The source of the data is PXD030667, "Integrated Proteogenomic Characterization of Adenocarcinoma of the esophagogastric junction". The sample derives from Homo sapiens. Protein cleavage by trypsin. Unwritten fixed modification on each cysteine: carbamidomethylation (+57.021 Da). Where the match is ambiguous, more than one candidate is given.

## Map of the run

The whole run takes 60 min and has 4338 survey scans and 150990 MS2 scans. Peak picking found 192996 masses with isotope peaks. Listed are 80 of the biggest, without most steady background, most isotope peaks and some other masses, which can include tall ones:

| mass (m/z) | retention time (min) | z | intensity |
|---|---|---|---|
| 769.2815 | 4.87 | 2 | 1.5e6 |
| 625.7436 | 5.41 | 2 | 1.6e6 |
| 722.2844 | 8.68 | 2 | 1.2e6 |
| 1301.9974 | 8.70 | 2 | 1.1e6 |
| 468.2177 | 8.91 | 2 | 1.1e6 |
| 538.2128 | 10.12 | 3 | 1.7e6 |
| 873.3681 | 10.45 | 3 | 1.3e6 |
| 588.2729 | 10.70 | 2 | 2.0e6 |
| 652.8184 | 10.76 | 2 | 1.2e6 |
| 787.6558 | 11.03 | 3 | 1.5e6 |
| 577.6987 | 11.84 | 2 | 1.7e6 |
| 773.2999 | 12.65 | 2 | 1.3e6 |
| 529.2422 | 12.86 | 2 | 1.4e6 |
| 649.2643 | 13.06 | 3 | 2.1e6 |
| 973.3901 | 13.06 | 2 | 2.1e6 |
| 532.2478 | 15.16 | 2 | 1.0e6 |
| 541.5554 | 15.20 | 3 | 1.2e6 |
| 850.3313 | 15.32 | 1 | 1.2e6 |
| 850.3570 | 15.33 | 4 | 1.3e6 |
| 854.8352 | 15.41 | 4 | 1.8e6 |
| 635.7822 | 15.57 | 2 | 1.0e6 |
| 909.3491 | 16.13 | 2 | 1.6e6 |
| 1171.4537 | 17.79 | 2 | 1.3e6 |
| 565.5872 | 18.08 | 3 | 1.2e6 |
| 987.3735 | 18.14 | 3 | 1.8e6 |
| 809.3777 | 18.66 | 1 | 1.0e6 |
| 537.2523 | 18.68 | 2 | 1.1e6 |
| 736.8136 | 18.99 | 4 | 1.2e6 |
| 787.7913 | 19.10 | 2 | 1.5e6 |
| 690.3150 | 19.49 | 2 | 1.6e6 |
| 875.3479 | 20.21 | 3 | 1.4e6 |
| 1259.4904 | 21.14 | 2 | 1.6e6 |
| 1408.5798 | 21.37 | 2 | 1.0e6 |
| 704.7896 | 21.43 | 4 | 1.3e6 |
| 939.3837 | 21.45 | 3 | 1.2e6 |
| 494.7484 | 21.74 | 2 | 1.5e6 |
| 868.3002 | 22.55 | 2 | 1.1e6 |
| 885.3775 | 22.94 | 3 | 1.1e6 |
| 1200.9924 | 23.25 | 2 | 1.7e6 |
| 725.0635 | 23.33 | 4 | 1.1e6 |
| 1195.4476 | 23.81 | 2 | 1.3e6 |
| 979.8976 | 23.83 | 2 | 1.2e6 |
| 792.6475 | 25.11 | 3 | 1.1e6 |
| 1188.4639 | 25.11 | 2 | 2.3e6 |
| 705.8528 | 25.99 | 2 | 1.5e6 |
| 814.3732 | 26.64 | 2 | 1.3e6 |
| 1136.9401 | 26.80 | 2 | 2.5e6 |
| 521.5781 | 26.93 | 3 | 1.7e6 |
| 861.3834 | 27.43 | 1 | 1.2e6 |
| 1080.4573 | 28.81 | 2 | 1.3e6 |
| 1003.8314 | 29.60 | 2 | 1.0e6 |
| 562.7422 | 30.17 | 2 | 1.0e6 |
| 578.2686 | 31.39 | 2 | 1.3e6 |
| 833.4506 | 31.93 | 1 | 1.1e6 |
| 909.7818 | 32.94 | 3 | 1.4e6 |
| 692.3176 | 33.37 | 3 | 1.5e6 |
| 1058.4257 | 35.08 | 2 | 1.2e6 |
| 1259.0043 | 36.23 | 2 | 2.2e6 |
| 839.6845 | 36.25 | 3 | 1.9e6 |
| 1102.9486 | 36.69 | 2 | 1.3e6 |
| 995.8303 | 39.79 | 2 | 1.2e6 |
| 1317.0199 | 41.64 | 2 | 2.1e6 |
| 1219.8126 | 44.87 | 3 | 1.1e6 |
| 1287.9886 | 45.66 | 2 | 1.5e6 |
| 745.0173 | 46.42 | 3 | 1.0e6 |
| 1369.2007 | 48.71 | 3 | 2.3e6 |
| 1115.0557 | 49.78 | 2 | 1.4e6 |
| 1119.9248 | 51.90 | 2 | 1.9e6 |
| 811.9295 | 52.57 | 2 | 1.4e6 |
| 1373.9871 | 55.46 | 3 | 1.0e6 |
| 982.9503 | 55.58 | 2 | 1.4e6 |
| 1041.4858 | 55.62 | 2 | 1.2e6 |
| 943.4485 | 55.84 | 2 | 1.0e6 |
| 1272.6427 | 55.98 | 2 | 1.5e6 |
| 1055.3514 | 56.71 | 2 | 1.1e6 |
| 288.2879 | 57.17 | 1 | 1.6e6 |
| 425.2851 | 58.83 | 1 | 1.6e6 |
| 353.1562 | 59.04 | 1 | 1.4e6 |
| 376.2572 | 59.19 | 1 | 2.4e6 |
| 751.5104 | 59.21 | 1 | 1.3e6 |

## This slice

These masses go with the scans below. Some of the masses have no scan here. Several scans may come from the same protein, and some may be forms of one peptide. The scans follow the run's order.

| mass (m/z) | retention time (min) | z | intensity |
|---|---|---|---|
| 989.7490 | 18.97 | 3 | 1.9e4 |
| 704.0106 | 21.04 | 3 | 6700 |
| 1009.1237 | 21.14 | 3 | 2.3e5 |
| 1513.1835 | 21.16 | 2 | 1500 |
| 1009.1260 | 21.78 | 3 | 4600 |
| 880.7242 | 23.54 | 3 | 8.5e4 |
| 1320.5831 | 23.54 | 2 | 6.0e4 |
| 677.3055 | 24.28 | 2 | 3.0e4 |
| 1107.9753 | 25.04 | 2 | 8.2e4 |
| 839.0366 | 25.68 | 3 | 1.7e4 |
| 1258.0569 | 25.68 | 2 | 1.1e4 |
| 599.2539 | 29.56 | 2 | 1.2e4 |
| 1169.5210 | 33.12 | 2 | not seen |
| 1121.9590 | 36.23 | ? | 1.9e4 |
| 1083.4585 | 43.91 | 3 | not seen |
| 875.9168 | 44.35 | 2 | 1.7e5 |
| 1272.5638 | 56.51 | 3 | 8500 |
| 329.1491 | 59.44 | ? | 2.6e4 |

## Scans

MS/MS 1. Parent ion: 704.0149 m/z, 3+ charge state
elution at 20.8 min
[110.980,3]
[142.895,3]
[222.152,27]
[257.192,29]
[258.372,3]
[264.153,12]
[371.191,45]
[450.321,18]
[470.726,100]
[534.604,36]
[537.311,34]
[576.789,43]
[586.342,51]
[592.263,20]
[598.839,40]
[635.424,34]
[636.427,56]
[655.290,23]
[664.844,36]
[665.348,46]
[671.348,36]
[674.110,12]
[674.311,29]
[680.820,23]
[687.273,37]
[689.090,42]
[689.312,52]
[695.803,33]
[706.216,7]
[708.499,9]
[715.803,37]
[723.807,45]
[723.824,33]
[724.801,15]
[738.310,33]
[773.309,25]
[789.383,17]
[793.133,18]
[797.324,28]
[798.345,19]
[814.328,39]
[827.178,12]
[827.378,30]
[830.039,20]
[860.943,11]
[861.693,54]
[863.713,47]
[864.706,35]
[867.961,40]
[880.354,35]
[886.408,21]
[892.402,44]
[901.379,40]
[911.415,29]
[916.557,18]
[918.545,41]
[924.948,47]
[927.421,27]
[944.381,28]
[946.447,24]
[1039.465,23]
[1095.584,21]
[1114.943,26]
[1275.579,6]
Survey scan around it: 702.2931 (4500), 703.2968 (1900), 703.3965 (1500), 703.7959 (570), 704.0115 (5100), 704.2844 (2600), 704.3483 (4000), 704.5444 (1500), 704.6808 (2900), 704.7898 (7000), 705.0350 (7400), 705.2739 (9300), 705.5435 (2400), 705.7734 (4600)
Peak labels:
m/z 470.73: y9^2+
m/z 576.79: b11-H2O^2+
m/z 592.26: y5
m/z 635.42: b6
m/z 671.35: precursor-H3PO4^3+
m/z 689.31: y6
m/z 738.31: y14^2+
m/z 916.56: b9
m/z 924.95: b18^2+
m/z 927.42: y18^2+
Best candidate: KKPAPLPPSSS[Phospho]PGPPSQDSR
Confidence in the match: 55%
Not ruled out: KKPAPLPPSS[Phospho]SPGPPSQDSR - 30%; KKPAPLPPS[Phospho]SSPGPPSQDSR - 5%
The site of the modification is ambiguous.
Source protein: MICAL-like protein 1 (MICALL1, Q8N3F8)

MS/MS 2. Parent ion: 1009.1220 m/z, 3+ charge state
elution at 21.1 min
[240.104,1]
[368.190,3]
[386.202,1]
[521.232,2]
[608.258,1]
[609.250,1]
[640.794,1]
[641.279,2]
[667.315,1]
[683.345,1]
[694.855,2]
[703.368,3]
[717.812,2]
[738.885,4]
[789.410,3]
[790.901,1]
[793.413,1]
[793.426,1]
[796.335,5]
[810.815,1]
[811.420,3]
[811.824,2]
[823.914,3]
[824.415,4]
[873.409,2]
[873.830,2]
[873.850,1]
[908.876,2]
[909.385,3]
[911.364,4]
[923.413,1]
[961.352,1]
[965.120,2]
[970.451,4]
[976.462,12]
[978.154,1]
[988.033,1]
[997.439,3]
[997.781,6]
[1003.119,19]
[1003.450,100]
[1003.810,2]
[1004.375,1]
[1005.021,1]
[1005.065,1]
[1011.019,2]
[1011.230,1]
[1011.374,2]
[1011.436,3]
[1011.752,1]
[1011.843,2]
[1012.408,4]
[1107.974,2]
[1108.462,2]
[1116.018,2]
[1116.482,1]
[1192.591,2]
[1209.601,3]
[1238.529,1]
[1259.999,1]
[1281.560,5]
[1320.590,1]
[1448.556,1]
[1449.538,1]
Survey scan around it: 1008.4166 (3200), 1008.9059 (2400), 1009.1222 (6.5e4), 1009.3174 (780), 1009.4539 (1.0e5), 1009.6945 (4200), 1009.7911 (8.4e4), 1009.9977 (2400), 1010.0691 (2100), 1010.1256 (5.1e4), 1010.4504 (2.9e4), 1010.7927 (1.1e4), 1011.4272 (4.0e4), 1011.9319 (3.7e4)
Peak labels:
m/z 368.19: b3-H2O
m/z 386.20: b3
m/z 521.23: y5
m/z 608.26: y6
m/z 641.28: y13^2+
m/z 683.35: b6
m/z 694.86: b13-NH3^2+
m/z 703.37: b13^2+
m/z 738.89: b14^2+
m/z 789.41: b15^2+
m/z 793.43: b7-H2O
m/z 796.34: y8
m/z 810.82: y16^2+
m/z 811.42: b7
m/z 823.91: b16-H3PO4^2+
m/z 824.42: b16-H3PO4^2+ isotope
m/z 908.88: y18^2+
m/z 909.39: y18^2+ isotope
m/z 911.36: y9
m/z 976.46: precursor-H3PO4^3+
m/z 1003.12: precursor-H2O^3+
m/z 1003.45: precursor-NH3^3+
m/z 1012.41: y10
m/z 1107.97: y22^2+
m/z 1192.59: b11-NH3
m/z 1209.60: b11
m/z 1281.56: y13
m/z 1320.59: y26^2+
m/z 1448.56: y14
Best candidate: QEKPAEKPAETPVATS[Phospho]PTATDSTSGDSSR
Confidence in the match: 90%
Source protein: UV excision repair protein RAD23 homolog B (RAD23B, P54727)

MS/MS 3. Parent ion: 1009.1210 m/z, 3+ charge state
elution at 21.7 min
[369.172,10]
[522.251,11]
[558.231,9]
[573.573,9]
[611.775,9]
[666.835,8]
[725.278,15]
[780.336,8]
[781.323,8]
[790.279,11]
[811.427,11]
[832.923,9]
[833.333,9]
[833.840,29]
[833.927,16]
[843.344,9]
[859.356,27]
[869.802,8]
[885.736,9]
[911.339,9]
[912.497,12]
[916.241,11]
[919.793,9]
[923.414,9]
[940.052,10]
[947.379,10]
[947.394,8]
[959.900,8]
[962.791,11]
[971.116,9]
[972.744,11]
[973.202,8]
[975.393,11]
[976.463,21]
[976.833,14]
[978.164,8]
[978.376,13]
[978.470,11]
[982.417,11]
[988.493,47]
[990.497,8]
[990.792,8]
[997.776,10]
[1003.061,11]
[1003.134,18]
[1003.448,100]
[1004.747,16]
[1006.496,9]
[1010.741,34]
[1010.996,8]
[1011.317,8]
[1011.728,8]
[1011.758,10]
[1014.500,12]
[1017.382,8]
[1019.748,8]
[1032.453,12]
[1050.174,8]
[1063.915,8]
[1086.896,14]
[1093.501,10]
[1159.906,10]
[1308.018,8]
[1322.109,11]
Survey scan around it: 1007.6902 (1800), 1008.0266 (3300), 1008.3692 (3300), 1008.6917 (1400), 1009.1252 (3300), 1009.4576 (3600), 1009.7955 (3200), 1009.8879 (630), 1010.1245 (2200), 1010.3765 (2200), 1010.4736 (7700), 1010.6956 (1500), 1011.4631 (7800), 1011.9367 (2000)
Peak labels:
m/z 369.17: b3-NH3
m/z 811.43: b7
m/z 832.92: b16^2+
m/z 976.46: precursor-H3PO4^3+
m/z 1003.13: precursor-H2O^3+
m/z 1003.45: precursor-NH3^3+
Best candidate: QEKPAEKPAETPVATSPTATDS[Phospho]TSGDSSR
Confidence in the match: 15%
Not ruled out: QEKPAEKPAETPVATSPTATDSTS[Phospho]GDSSR - 10%; QEKPAEKPAETPVATSPTATDSTSGDS[Phospho]SR - 10%; QEKPAEKPAETPVATSPTATDSTSGDSS[Phospho]R - 10%; other - 55%
The site of the modification is ambiguous.
Source protein: UV excision repair protein RAD23 homolog B (RAD23B, P54727), if the peptide is right

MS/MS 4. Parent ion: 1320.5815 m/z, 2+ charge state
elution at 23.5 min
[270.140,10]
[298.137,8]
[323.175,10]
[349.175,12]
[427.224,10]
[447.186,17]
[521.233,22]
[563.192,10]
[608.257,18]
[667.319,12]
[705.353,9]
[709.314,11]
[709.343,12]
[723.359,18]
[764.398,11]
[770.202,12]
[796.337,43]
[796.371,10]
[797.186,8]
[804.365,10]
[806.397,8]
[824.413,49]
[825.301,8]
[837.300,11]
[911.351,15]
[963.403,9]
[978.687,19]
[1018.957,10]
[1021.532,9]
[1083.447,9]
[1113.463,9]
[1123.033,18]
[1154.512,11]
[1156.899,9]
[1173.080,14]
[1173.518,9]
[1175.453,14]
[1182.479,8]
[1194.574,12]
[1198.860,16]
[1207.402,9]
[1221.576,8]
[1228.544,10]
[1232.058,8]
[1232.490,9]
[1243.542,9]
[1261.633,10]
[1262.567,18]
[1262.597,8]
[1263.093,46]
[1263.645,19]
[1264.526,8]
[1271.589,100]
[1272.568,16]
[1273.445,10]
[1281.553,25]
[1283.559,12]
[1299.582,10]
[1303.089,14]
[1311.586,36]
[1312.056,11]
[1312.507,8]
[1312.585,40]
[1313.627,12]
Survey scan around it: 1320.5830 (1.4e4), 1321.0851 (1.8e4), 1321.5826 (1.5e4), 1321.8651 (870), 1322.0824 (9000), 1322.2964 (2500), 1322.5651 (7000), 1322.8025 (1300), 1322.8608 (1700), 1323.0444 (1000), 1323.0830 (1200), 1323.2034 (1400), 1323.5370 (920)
Compared with scan 2, this peptide measures about 385.20 Da lighter. The peaks in common include scan 2's y5, y6, y8, y9 and y13. Shifted by that mass: that scan's b11 to 824.41 (b8 here).
Peak labels:
m/z 270.14: a3
m/z 298.14: b3
m/z 349.18: y3
m/z 447.19: y4-NH3
m/z 521.23: y5
m/z 608.26: y6
m/z 705.35: b7-H2O
m/z 709.31: y7
m/z 723.36: b7
m/z 796.34: y8
m/z 806.40: b8-H2O
m/z 824.41: b8
m/z 911.35: y9
m/z 1083.45: y11
m/z 1123.03: y23-H3PO4^2+
m/z 1261.63: b13-H3PO4
m/z 1264.53: y13-NH3
m/z 1271.59: precursor-H3PO4^2+
m/z 1281.55: y13
m/z 1311.59: precursor-H2O^2+
m/z 1312.06: precursor-NH3^2+
Best candidate: PAEKPAETPVATS[Phospho]PTATDSTSGDSSR
Confidence in the match: 70%
Not ruled out: PAEKPAETPVAT[Phospho]SPTATDSTSGDSSR - 15%; PAEKPAET[Phospho]PVATSPTATDSTSGDSSR - 5%
The site of the modification is ambiguous.
Source protein: UV excision repair protein RAD23 homolog B (RAD23B, P54727)

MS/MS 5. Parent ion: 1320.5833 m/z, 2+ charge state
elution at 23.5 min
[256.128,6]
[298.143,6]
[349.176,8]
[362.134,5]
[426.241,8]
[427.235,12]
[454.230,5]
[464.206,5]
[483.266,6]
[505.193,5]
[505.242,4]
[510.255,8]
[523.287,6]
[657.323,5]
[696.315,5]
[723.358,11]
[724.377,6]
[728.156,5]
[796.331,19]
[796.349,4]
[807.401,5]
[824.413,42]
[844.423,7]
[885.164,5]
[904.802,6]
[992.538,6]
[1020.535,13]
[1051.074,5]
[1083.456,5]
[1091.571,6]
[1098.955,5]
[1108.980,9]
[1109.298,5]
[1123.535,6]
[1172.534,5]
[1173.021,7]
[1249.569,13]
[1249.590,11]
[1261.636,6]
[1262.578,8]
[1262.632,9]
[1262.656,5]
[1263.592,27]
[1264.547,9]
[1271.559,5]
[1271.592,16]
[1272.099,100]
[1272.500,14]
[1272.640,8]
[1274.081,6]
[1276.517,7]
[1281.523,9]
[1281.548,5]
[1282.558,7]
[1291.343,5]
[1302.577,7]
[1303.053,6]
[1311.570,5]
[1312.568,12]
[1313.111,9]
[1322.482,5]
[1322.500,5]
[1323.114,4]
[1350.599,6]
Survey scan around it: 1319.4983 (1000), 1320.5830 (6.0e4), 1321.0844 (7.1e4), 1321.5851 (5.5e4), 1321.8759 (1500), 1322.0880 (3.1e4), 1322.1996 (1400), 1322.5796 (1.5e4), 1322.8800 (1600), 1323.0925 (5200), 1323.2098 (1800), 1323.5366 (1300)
Relative to scan 2, the neutral mass is about 385.19 Da lighter. Shared peaks include that scan's y8 and y13. Moved by the same mass: scan 2's b11 to 824.41 (b8 here).
Peak labels:
m/z 298.14: b3
m/z 426.24: b4
m/z 464.21: y4
m/z 523.29: b5
m/z 723.36: b7
m/z 796.35: y8
m/z 807.40: b8-NH3
m/z 824.41: b8
m/z 992.54: a10
m/z 1020.54: b10
m/z 1083.46: y11
m/z 1091.57: b11
m/z 1098.96: y22-H2O^2+
m/z 1261.64: b13-H3PO4
m/z 1262.63: b13-H3PO4 isotope
m/z 1264.55: y13-NH3
m/z 1271.59: precursor-H3PO4^2+
m/z 1281.55: y13
m/z 1282.56: y13 isotope
m/z 1311.57: precursor-H2O^2+
m/z 1350.60: y14-H3PO4
Best candidate: PAEKPAETPVATS[Phospho]PTATDSTSGDSSR
Confidence in the match: 80%
Not ruled out: PAEKPAETPVAT[Phospho]SPTATDSTSGDSSR - 10%
The site of the modification is ambiguous.
Source protein: UV excision repair protein RAD23 homolog B (RAD23B, P54727)

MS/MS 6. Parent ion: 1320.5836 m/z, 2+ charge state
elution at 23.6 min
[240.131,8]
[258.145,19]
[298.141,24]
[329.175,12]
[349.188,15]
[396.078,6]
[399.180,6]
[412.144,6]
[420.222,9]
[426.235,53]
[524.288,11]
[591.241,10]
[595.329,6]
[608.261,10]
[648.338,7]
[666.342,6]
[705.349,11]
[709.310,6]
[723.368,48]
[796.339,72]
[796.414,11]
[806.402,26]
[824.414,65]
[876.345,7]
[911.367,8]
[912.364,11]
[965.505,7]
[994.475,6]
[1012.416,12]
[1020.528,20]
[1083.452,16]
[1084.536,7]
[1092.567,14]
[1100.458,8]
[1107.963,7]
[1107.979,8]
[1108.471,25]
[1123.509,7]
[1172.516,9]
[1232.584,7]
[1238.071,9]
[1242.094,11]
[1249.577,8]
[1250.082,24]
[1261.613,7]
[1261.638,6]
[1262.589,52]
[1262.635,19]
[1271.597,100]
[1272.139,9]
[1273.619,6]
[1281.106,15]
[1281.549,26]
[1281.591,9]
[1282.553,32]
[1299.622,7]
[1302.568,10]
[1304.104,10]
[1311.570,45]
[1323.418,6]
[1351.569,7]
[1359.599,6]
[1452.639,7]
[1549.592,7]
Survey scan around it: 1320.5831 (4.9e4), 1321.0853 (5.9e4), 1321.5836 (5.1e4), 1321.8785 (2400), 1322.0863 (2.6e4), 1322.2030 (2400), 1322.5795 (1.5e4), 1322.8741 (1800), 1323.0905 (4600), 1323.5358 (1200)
Relative to scan 2, the neutral mass is about 385.19 Da lighter. Recurring here: scan 2's y6, y8, y9, y10, y13 and y22^2+. Moved by the same mass: that scan's b7 to 426.24 (b4 here), b11 to 824.41 (b8 here).
Peak labels:
m/z 258.15: internal EK
m/z 298.14: b3
m/z 349.19: y3
m/z 426.24: b4
m/z 591.24: y6-NH3
m/z 608.26: y6
m/z 705.35: b7-H2O
m/z 709.31: y7
m/z 723.37: b7
m/z 796.34: y8
m/z 796.41: a8
m/z 806.40: b8-H2O
m/z 824.41: b8
m/z 911.37: y9
m/z 1012.42: y10
m/z 1020.53: b10
m/z 1083.45: y11
m/z 1107.98: y22^2+
m/z 1261.64: b13-H3PO4
m/z 1271.60: precursor-H3PO4^2+
m/z 1281.55: y13
m/z 1282.55: y13 isotope
m/z 1311.57: precursor-H2O^2+
m/z 1359.60: b13
m/z 1549.59: y15
Best candidate: PAEKPAETPVATS[Phospho]PTATDSTSGDSSR
Confidence in the match: 85%
Not ruled out: PAEKPAETPVAT[Phospho]SPTATDSTSGDSSR - 15%
The site of the modification is ambiguous.
Source protein: UV excision repair protein RAD23 homolog B (RAD23B, P54727)

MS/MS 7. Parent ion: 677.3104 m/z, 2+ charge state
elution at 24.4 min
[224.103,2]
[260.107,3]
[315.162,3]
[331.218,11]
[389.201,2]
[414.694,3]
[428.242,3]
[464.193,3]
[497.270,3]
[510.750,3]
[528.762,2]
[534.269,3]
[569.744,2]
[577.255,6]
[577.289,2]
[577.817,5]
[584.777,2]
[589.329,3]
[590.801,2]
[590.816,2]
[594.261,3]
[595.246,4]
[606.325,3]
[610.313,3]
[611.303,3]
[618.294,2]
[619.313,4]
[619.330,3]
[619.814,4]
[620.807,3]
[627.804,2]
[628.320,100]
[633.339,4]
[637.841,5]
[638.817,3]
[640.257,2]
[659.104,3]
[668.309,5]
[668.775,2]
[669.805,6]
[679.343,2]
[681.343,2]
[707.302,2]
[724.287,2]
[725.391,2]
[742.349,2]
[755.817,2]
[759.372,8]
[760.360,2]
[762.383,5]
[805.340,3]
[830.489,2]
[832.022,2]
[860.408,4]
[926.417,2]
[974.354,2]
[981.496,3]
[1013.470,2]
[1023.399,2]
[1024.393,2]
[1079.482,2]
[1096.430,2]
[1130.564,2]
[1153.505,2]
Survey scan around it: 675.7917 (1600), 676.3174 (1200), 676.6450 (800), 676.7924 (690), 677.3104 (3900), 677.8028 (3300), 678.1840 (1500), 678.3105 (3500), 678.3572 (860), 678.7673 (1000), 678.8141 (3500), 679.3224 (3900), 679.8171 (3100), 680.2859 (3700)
Peak labels:
m/z 315.16: b4
m/z 331.22: y2
m/z 414.69: y7-H3PO4^2+
m/z 497.27: b6-H3PO4
m/z 577.26: y10^2+
m/z 595.25: b6
m/z 628.32: precursor-H3PO4^2+
m/z 668.31: precursor-H2O^2+
m/z 742.35: y6-NH3
m/z 759.37: y6
m/z 1023.40: b10
m/z 1024.39: b10 isotope
m/z 1153.51: y10
Best candidate: SLGGIS[Phospho]PSEDRR
Confidence in the match: 90%
Source protein: Unconventional myosin-IXa (MYO9A, B2RTY4)

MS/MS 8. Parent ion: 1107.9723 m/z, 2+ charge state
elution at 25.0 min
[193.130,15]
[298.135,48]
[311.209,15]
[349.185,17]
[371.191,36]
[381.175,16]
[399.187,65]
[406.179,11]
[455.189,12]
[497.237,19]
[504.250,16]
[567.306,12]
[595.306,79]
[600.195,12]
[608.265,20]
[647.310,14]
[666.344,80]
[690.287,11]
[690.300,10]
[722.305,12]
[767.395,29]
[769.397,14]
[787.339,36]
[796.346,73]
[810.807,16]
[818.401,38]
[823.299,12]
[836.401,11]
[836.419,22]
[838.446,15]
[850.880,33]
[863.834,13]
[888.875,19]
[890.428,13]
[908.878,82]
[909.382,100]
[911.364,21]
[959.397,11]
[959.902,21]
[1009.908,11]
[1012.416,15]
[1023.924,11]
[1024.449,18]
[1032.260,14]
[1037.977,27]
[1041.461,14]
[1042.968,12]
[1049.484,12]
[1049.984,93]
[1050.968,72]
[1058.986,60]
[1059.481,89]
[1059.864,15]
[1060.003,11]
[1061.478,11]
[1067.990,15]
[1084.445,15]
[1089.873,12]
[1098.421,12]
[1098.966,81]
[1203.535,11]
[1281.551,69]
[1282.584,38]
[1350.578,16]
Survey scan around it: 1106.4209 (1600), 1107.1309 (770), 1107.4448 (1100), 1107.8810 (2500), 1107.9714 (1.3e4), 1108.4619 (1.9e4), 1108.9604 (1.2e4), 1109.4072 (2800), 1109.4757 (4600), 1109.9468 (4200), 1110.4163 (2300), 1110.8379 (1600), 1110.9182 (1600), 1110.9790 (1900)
Against scan 6, the neutral mass is about 425.22 Da lighter. The peaks in common include scan 6's b3, y3, y6, y8, y9, y10 and y13. Shifted by that mass: that scan's b8 to 399.19 (b4 here), b10 to 595.31 (b6 here).
Peak labels:
m/z 298.14: b3
m/z 349.19: y3
m/z 371.19: a4
m/z 381.18: b4-H2O
m/z 399.19: b4
m/z 595.31: b6
m/z 608.27: y6
m/z 666.34: b7
m/z 767.40: b8
m/z 796.35: y8
m/z 810.81: y16^2+
m/z 836.42: b9-H3PO4
m/z 908.88: y18^2+
m/z 909.38: y18^2+ isotope
m/z 911.36: y9
m/z 959.40: y19^2+
m/z 959.90: y19^2+ isotope
m/z 1012.42: y10
m/z 1023.92: y20^2+
m/z 1058.99: precursor-H3PO4^2+
m/z 1059.48: precursor-H3PO4^2+ isotope
m/z 1098.97: precursor-H2O^2+
m/z 1203.54: b12
m/z 1281.55: y13
m/z 1350.58: y14-H3PO4
Best candidate: PAETPVATS[Phospho]PTATDSTSGDSSR
Confidence in the match: 99%
Source protein: UV excision repair protein RAD23 homolog B (RAD23B, P54727)

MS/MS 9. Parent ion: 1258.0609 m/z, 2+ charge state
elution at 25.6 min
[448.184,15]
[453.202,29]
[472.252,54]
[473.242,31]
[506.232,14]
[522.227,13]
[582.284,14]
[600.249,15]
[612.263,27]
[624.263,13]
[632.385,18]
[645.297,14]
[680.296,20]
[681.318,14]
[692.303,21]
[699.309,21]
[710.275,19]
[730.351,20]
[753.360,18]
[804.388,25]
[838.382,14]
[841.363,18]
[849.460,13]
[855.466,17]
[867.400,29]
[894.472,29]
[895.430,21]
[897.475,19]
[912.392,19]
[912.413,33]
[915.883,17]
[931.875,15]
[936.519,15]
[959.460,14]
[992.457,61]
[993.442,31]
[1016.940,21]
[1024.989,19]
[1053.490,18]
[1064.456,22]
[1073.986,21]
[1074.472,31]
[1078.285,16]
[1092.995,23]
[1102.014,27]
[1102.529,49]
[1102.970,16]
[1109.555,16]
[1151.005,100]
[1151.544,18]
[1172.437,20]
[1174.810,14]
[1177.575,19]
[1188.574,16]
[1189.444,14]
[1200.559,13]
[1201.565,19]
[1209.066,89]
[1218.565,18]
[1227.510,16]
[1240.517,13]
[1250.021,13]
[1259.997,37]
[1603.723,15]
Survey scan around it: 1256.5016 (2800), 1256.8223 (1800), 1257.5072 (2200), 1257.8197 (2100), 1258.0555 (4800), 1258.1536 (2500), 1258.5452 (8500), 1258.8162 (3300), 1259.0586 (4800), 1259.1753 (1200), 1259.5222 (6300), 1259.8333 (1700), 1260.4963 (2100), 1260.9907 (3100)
Peak labels:
m/z 472.25: y4
m/z 710.28: y6
m/z 753.36: y16-H3PO4^2+
m/z 838.38: y7
m/z 841.36: b10
m/z 894.47: y9-H3PO4
m/z 912.41: b11
m/z 992.46: y9
m/z 1016.94: y21^2+
m/z 1024.99: y23-H3PO4^2+
m/z 1053.49: y24-H3PO4^2+
m/z 1073.99: y23^2+
m/z 1102.01: y25-H3PO4^2+
m/z 1151.01: y25^2+
m/z 1151.54: y26-H3PO4^2+
m/z 1200.56: y26^2+
m/z 1209.07: precursor-H3PO4^2+
m/z 1603.72: y16
Best candidate: DVPGGGPSSSAPAGAEADGPKAS[Phospho]PEAR
Confidence in the match: 90%
Source protein: MICAL-like protein 1 (MICALL1, Q8N3F8)

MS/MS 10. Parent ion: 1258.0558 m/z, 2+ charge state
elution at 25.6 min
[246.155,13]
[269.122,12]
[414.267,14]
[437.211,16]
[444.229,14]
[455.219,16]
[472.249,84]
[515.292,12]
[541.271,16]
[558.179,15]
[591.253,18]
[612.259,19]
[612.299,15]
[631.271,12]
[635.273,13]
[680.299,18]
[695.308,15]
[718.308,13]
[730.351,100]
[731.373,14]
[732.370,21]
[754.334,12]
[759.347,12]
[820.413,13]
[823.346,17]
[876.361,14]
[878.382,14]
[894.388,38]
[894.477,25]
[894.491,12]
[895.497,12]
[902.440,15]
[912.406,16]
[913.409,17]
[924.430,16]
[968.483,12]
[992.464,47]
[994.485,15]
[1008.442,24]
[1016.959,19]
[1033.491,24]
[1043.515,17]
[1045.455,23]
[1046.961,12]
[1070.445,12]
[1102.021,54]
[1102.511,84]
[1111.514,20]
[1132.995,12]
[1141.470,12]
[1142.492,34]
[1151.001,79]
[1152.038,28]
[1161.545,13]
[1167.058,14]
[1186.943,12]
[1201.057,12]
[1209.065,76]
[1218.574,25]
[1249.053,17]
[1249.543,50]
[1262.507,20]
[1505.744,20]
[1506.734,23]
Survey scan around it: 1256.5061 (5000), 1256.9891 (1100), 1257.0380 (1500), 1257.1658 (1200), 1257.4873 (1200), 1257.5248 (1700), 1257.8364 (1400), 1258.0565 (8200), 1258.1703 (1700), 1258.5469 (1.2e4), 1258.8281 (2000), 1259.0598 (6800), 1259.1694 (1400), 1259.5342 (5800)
Same precursor as scan 9 and at about the same time. Shared peaks include scan 9's b11, y4, y9, y21^2+ and y25^2+.
Peak labels:
m/z 246.16: y2
m/z 269.12: internal PGGG
m/z 455.22: y4-NH3
m/z 472.25: y4
m/z 541.27: y5-H3PO4
m/z 612.30: y6-H3PO4
m/z 718.31: y14^2+
m/z 754.33: b9
m/z 823.35: b10-H2O
m/z 894.39: b11-H2O
m/z 894.48: y9-H3PO4
m/z 912.41: b11
m/z 913.41: b11 isotope
m/z 992.46: y9
m/z 1008.44: y21-NH3^2+
m/z 1016.96: y21^2+
m/z 1045.46: y22^2+
m/z 1102.02: y25-H3PO4^2+
m/z 1142.49: y25-NH3^2+
m/z 1151.00: y25^2+
m/z 1209.07: precursor-H3PO4^2+
m/z 1249.05: precursor-H2O^2+
m/z 1249.54: precursor-NH3^2+
m/z 1505.74: y16-H3PO4
Best candidate: DVPGGGPSSSAPAGAEADGPKAS[Phospho]PEAR
Confidence in the match: 90%
Source protein: MICAL-like protein 1 (MICALL1, Q8N3F8)

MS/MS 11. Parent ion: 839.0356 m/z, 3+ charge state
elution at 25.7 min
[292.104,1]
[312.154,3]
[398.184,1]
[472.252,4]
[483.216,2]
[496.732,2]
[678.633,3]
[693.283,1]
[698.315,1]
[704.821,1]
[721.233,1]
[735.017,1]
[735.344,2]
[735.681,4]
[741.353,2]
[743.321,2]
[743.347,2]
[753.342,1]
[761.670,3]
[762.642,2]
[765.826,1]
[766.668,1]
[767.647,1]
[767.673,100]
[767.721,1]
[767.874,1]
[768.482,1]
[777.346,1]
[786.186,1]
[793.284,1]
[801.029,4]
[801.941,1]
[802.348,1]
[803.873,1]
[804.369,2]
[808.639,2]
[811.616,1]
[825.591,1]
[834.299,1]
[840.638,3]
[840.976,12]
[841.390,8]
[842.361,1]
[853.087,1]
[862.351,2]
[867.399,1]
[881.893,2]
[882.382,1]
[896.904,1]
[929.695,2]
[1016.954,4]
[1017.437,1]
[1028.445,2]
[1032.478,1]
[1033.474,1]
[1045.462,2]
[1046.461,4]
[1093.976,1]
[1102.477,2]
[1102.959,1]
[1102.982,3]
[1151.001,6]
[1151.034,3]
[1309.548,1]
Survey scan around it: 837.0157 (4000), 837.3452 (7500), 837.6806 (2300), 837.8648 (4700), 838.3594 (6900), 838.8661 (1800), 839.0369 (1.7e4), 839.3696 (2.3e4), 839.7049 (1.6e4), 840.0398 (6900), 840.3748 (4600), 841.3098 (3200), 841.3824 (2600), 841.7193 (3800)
The same neutral mass as scan 10, in a different charge state and at about the same time. The peaks in common include scan 10's y4, y21^2+, y22^2+ and y25^2+.
Peak labels:
m/z 312.15: b3
m/z 472.25: y4
m/z 483.22: b6
m/z 496.73: y9^2+
m/z 767.67: y25^3+
m/z 802.35: y16^2+
m/z 1016.95: y21^2+
m/z 1045.46: y22^2+
m/z 1093.98: y24-NH3^2+
m/z 1102.48: y24^2+
m/z 1102.98: y24^2+ isotope
m/z 1151.00: y25^2+
Best candidate: DVPGGGPSSSAPAGAEADGPKAS[Phospho]PEAR
Confidence in the match: 90%
Source protein: MICAL-like protein 1 (MICALL1, Q8N3F8)

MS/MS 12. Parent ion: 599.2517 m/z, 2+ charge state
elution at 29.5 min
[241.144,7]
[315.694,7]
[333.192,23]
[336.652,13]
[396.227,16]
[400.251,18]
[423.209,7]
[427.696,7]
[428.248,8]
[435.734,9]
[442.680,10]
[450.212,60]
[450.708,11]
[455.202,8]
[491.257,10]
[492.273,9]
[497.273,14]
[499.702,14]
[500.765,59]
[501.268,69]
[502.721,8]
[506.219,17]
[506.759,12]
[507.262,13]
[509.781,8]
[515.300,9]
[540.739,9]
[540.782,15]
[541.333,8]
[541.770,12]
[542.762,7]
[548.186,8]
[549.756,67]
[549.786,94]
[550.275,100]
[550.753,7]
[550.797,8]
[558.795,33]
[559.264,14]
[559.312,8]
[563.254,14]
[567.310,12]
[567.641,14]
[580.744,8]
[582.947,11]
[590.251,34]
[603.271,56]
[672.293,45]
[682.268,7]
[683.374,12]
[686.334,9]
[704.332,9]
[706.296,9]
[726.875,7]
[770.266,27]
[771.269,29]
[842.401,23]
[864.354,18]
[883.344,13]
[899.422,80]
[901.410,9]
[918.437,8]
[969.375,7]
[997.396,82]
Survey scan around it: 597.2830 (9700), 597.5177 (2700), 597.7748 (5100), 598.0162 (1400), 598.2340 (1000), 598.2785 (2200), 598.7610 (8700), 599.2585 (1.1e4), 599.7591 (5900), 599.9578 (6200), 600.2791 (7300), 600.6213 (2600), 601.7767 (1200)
Peak labels:
m/z 336.65: y6-H3PO4^2+
m/z 400.25: a5
m/z 428.25: b5
m/z 450.21: y9-H3PO4^2+
m/z 497.27: b6-H3PO4
m/z 506.22: y4
m/z 506.76: y10-H3PO4^2+
m/z 507.26: y10-H3PO4^2+ isotope
m/z 550.28: precursor-H3PO4^2+
m/z 590.25: precursor-H2O^2+
m/z 603.27: y5
m/z 672.29: y6-H3PO4
m/z 770.27: y6
m/z 842.40: y8-H3PO4
m/z 883.34: y7
m/z 899.42: y9-H3PO4
m/z 997.40: y9
Best candidate: SLGGIS[Phospho]PSEDR
Confidence in the match: 99%
Source protein: Unconventional myosin-IXa (MYO9A, B2RTY4)

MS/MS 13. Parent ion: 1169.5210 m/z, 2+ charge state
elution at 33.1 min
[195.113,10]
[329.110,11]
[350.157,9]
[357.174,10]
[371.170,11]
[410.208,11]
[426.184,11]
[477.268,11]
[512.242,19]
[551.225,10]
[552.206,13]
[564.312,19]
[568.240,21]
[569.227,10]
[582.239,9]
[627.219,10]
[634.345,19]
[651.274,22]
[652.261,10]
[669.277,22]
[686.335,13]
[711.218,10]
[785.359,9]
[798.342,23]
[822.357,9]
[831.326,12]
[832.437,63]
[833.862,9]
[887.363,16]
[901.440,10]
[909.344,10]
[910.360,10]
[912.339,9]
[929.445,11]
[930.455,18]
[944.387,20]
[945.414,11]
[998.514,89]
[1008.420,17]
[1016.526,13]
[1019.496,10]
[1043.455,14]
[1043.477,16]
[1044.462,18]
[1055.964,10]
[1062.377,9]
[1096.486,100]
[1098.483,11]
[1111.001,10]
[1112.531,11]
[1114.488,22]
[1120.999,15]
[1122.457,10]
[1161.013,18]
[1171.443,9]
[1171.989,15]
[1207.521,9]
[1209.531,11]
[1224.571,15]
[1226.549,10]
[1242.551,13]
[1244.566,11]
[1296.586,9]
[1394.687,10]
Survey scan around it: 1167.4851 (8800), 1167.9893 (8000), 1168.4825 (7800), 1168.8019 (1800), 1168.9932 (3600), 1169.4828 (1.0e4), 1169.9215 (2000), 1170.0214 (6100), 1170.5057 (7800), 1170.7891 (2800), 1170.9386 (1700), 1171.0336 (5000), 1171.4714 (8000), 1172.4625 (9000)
Peak labels:
m/z 357.17: b3
m/z 568.24: b6-NH3
m/z 634.35: y6
m/z 669.28: b7-NH3
m/z 832.44: y8
m/z 901.44: y9-H3PO4
m/z 944.39: b9
m/z 998.51: y10-H3PO4
m/z 1043.46: b10
m/z 1044.46: b10 isotope
m/z 1055.96: y20^2+
m/z 1096.49: y10
m/z 1114.49: b11
m/z 1161.01: precursor-NH3^2+
m/z 1207.52: y11-NH3
m/z 1242.55: b12
Best candidate: QVENGGTEEVAQPS[Phospho]PTASLESK
Confidence in the match: 90%
Source protein: MICAL-like protein 1 (MICALL1, Q8N3F8)

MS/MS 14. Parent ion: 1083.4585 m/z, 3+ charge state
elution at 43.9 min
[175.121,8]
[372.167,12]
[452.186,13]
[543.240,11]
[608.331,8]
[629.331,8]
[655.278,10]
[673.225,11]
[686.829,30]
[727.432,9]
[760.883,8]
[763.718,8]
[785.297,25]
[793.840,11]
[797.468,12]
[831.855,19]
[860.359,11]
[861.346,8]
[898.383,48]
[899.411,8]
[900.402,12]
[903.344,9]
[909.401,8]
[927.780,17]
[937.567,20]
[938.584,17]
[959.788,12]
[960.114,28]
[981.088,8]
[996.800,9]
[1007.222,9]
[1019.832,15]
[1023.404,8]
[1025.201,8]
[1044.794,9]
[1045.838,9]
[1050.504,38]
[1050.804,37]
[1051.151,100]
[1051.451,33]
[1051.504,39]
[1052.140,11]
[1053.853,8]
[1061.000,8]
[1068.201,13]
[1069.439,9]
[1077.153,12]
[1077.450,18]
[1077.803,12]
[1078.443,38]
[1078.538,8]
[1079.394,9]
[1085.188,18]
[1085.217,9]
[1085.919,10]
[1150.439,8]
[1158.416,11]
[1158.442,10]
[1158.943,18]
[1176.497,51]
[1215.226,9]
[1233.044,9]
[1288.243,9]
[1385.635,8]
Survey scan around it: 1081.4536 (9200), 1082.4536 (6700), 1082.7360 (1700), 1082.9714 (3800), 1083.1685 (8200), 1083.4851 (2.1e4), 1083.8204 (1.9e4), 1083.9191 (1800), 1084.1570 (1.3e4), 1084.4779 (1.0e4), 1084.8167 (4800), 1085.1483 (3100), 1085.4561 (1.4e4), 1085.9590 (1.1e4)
Peak labels:
m/z 175.12: y1
m/z 372.17: y6^2+
m/z 452.19: y7^2+
m/z 543.24: y4
m/z 785.30: b6
m/z 793.84: b14^2+
m/z 831.86: y14^2+
m/z 860.36: y15^2+
m/z 898.38: b7
m/z 903.34: y7
m/z 1050.80: precursor-H3PO4^3+
m/z 1077.45: precursor-H2O^3+
m/z 1077.80: precursor-NH3^3+
Best candidate: RCSS[Phospho]TLLPGAYENGPEEGTFVCAEHCAR
Confidence in the match: 40%
Not ruled out: RCS[Phospho]STLLPGAYENGPEEGTFVCAEHCAR - 35%; RCSST[Phospho]LLPGAYENGPEEGTFVCAEHCAR - 15%
The site of the modification is ambiguous.
Source protein: MICAL-like protein 1 (MICALL1, Q8N3F8)

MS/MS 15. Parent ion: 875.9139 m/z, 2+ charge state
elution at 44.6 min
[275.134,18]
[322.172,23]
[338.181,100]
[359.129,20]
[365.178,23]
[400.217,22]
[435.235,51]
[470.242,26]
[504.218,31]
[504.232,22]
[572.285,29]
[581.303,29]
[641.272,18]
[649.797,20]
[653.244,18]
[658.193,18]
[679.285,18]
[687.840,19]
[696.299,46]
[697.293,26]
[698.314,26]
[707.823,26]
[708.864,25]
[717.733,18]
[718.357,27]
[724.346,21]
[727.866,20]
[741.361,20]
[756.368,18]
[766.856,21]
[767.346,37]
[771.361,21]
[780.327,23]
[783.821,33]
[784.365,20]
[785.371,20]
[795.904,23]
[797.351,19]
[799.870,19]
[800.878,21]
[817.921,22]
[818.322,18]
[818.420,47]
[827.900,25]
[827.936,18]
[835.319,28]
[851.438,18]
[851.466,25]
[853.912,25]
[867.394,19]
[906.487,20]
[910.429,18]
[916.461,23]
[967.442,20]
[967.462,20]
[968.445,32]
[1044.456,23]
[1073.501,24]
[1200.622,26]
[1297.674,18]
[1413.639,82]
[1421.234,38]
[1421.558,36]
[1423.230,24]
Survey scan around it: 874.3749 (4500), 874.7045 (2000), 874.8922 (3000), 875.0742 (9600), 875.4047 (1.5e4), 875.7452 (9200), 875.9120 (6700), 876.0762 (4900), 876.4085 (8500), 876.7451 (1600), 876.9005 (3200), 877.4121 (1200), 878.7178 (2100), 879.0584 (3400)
Peak labels:
m/z 338.18: b3
m/z 400.22: y4-H3PO4
m/z 435.24: b4
m/z 649.80: y11-H2O^2+
m/z 696.30: y6
m/z 698.31: y12-H2O^2+
m/z 718.36: internal PWYGIT
m/z 766.86: y13-H2O^2+
m/z 767.35: y13-NH3^2+
m/z 780.33: y7-NH3
m/z 784.37: b6
m/z 785.37: b6 isotope
m/z 797.35: y7
m/z 867.39: precursor-NH3^2+
m/z 910.43: y8
m/z 967.44: y9
m/z 1413.64: y12
Best candidate: SLHPWYGITPTSS[Phospho]PK
Confidence in the match: 55%
Not ruled out: SLHPWYGITPTS[Phospho]SPK - 40%
The site of the modification is ambiguous.
Source protein: MICAL-like protein 1 (MICALL1, Q8N3F8)

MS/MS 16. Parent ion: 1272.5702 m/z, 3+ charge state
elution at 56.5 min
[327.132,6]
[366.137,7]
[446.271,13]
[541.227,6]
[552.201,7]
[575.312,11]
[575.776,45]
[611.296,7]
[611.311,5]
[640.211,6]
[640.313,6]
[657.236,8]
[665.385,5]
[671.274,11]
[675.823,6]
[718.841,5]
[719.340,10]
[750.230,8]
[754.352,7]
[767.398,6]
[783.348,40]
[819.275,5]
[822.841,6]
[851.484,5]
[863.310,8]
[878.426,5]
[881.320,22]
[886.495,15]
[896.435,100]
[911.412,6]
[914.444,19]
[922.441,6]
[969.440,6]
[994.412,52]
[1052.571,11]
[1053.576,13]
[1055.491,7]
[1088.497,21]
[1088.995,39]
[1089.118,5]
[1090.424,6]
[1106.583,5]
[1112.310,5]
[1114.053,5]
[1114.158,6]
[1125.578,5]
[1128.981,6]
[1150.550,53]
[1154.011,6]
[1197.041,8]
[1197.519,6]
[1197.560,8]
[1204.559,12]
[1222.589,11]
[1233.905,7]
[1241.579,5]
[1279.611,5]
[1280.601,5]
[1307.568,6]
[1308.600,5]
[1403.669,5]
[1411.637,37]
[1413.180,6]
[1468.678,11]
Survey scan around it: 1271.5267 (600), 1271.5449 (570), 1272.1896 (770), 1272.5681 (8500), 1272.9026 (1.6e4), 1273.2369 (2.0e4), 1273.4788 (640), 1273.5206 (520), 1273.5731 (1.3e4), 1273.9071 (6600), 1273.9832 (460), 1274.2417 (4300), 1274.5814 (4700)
Peak labels:
m/z 446.27: y4
m/z 541.23: b6-H3PO4
m/z 575.31: y5
m/z 575.78: y10^2+
m/z 611.30: y11^2+
m/z 718.84: y14^2+
m/z 750.23: b7-H2O
m/z 754.35: y15^2+
m/z 783.35: b8-H3PO4
m/z 863.31: b8-H2O
m/z 881.32: b8
m/z 886.50: y8
m/z 896.44: b9-H3PO4
m/z 911.41: y18^2+
m/z 994.41: b9
m/z 1052.57: y10-H3PO4
m/z 1053.58: y10-H3PO4 isotope
m/z 1088.50: y21^2+
m/z 1089.00: y21^2+ isotope
m/z 1106.58: b11-H3PO4
m/z 1150.55: y10
m/z 1204.56: b11
m/z 1411.64: y27^2+
Best candidate: EGS[Phospho]LGDELLPLGYSEPEQQEGASAGAPS[Phospho]PTLELASR
Confidence in the match: 90%
Source protein: BTB/POZ domain-containing protein KCTD12 (KCTD12, Q96CX2)

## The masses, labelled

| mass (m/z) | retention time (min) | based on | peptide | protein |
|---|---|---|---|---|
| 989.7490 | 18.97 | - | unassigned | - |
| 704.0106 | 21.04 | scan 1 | KKPAPLPPSSS[Phospho]PGPPSQDSR (site uncertain) | MICALL1 |
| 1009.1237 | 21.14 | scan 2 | QEKPAEKPAETPVATS[Phospho]PTATDSTSGDSSR | RAD23B |
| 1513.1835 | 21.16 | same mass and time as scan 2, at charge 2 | QEKPAEKPAETPVATS[Phospho]PTATDSTSGDSSR | RAD23B |
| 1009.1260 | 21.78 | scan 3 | QEKPAEKPAETPVATSPTATDS[Phospho]TSGDSSR (only a guess) | RAD23B, if the peptide is right |
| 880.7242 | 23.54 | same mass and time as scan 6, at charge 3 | PAEKPAETPVATS[Phospho]PTATDSTSGDSSR (site uncertain) | RAD23B |
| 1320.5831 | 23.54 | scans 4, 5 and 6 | PAEKPAETPVATS[Phospho]PTATDSTSGDSSR (site uncertain) | RAD23B |
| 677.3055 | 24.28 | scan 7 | SLGGIS[Phospho]PSEDRR | MYO9A |
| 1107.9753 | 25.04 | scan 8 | PAETPVATS[Phospho]PTATDSTSGDSSR | RAD23B |
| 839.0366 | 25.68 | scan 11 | DVPGGGPSSSAPAGAEADGPKAS[Phospho]PEAR | MICALL1 |
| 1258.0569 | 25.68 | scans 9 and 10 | DVPGGGPSSSAPAGAEADGPKAS[Phospho]PEAR | MICALL1 |
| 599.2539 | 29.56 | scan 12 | SLGGIS[Phospho]PSEDR | MYO9A |
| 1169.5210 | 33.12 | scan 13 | QVENGGTEEVAQPS[Phospho]PTASLESK | MICALL1 |
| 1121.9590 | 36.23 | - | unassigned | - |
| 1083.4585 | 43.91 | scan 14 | RCSS[Phospho]TLLPGAYENGPEEGTFVCAEHCAR (site uncertain) | MICALL1 |
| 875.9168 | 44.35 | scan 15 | SLHPWYGITPTSS[Phospho]PK (site uncertain) | MICALL1 |
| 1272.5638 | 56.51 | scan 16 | EGS[Phospho]LGDELLPLGYSEPEQQEGASAGAPS[Phospho]PTLELASR | KCTD12 |
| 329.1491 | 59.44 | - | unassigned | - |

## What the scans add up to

- Scans 1, 9, 10, 11, 13, 14 and 15: 5 peptides of MICAL-like protein 1 (MICALL1, Q8N3F8). These scans cover residues 193-220, 251-277, 381-422 and 459-473 of its 863 residues.
- Scans 2, 4, 5, 6 and 8: 3 peptides of UV excision repair protein RAD23 homolog B (RAD23B, P54727). These scans cover residues 145-173 of its 409 residues. Scan 3 may belong here too.
- Scans 7 and 12: 2 peptides of Unconventional myosin-IXa (MYO9A, B2RTY4). These scans cover residues 1294-1305 of its 2548 residues.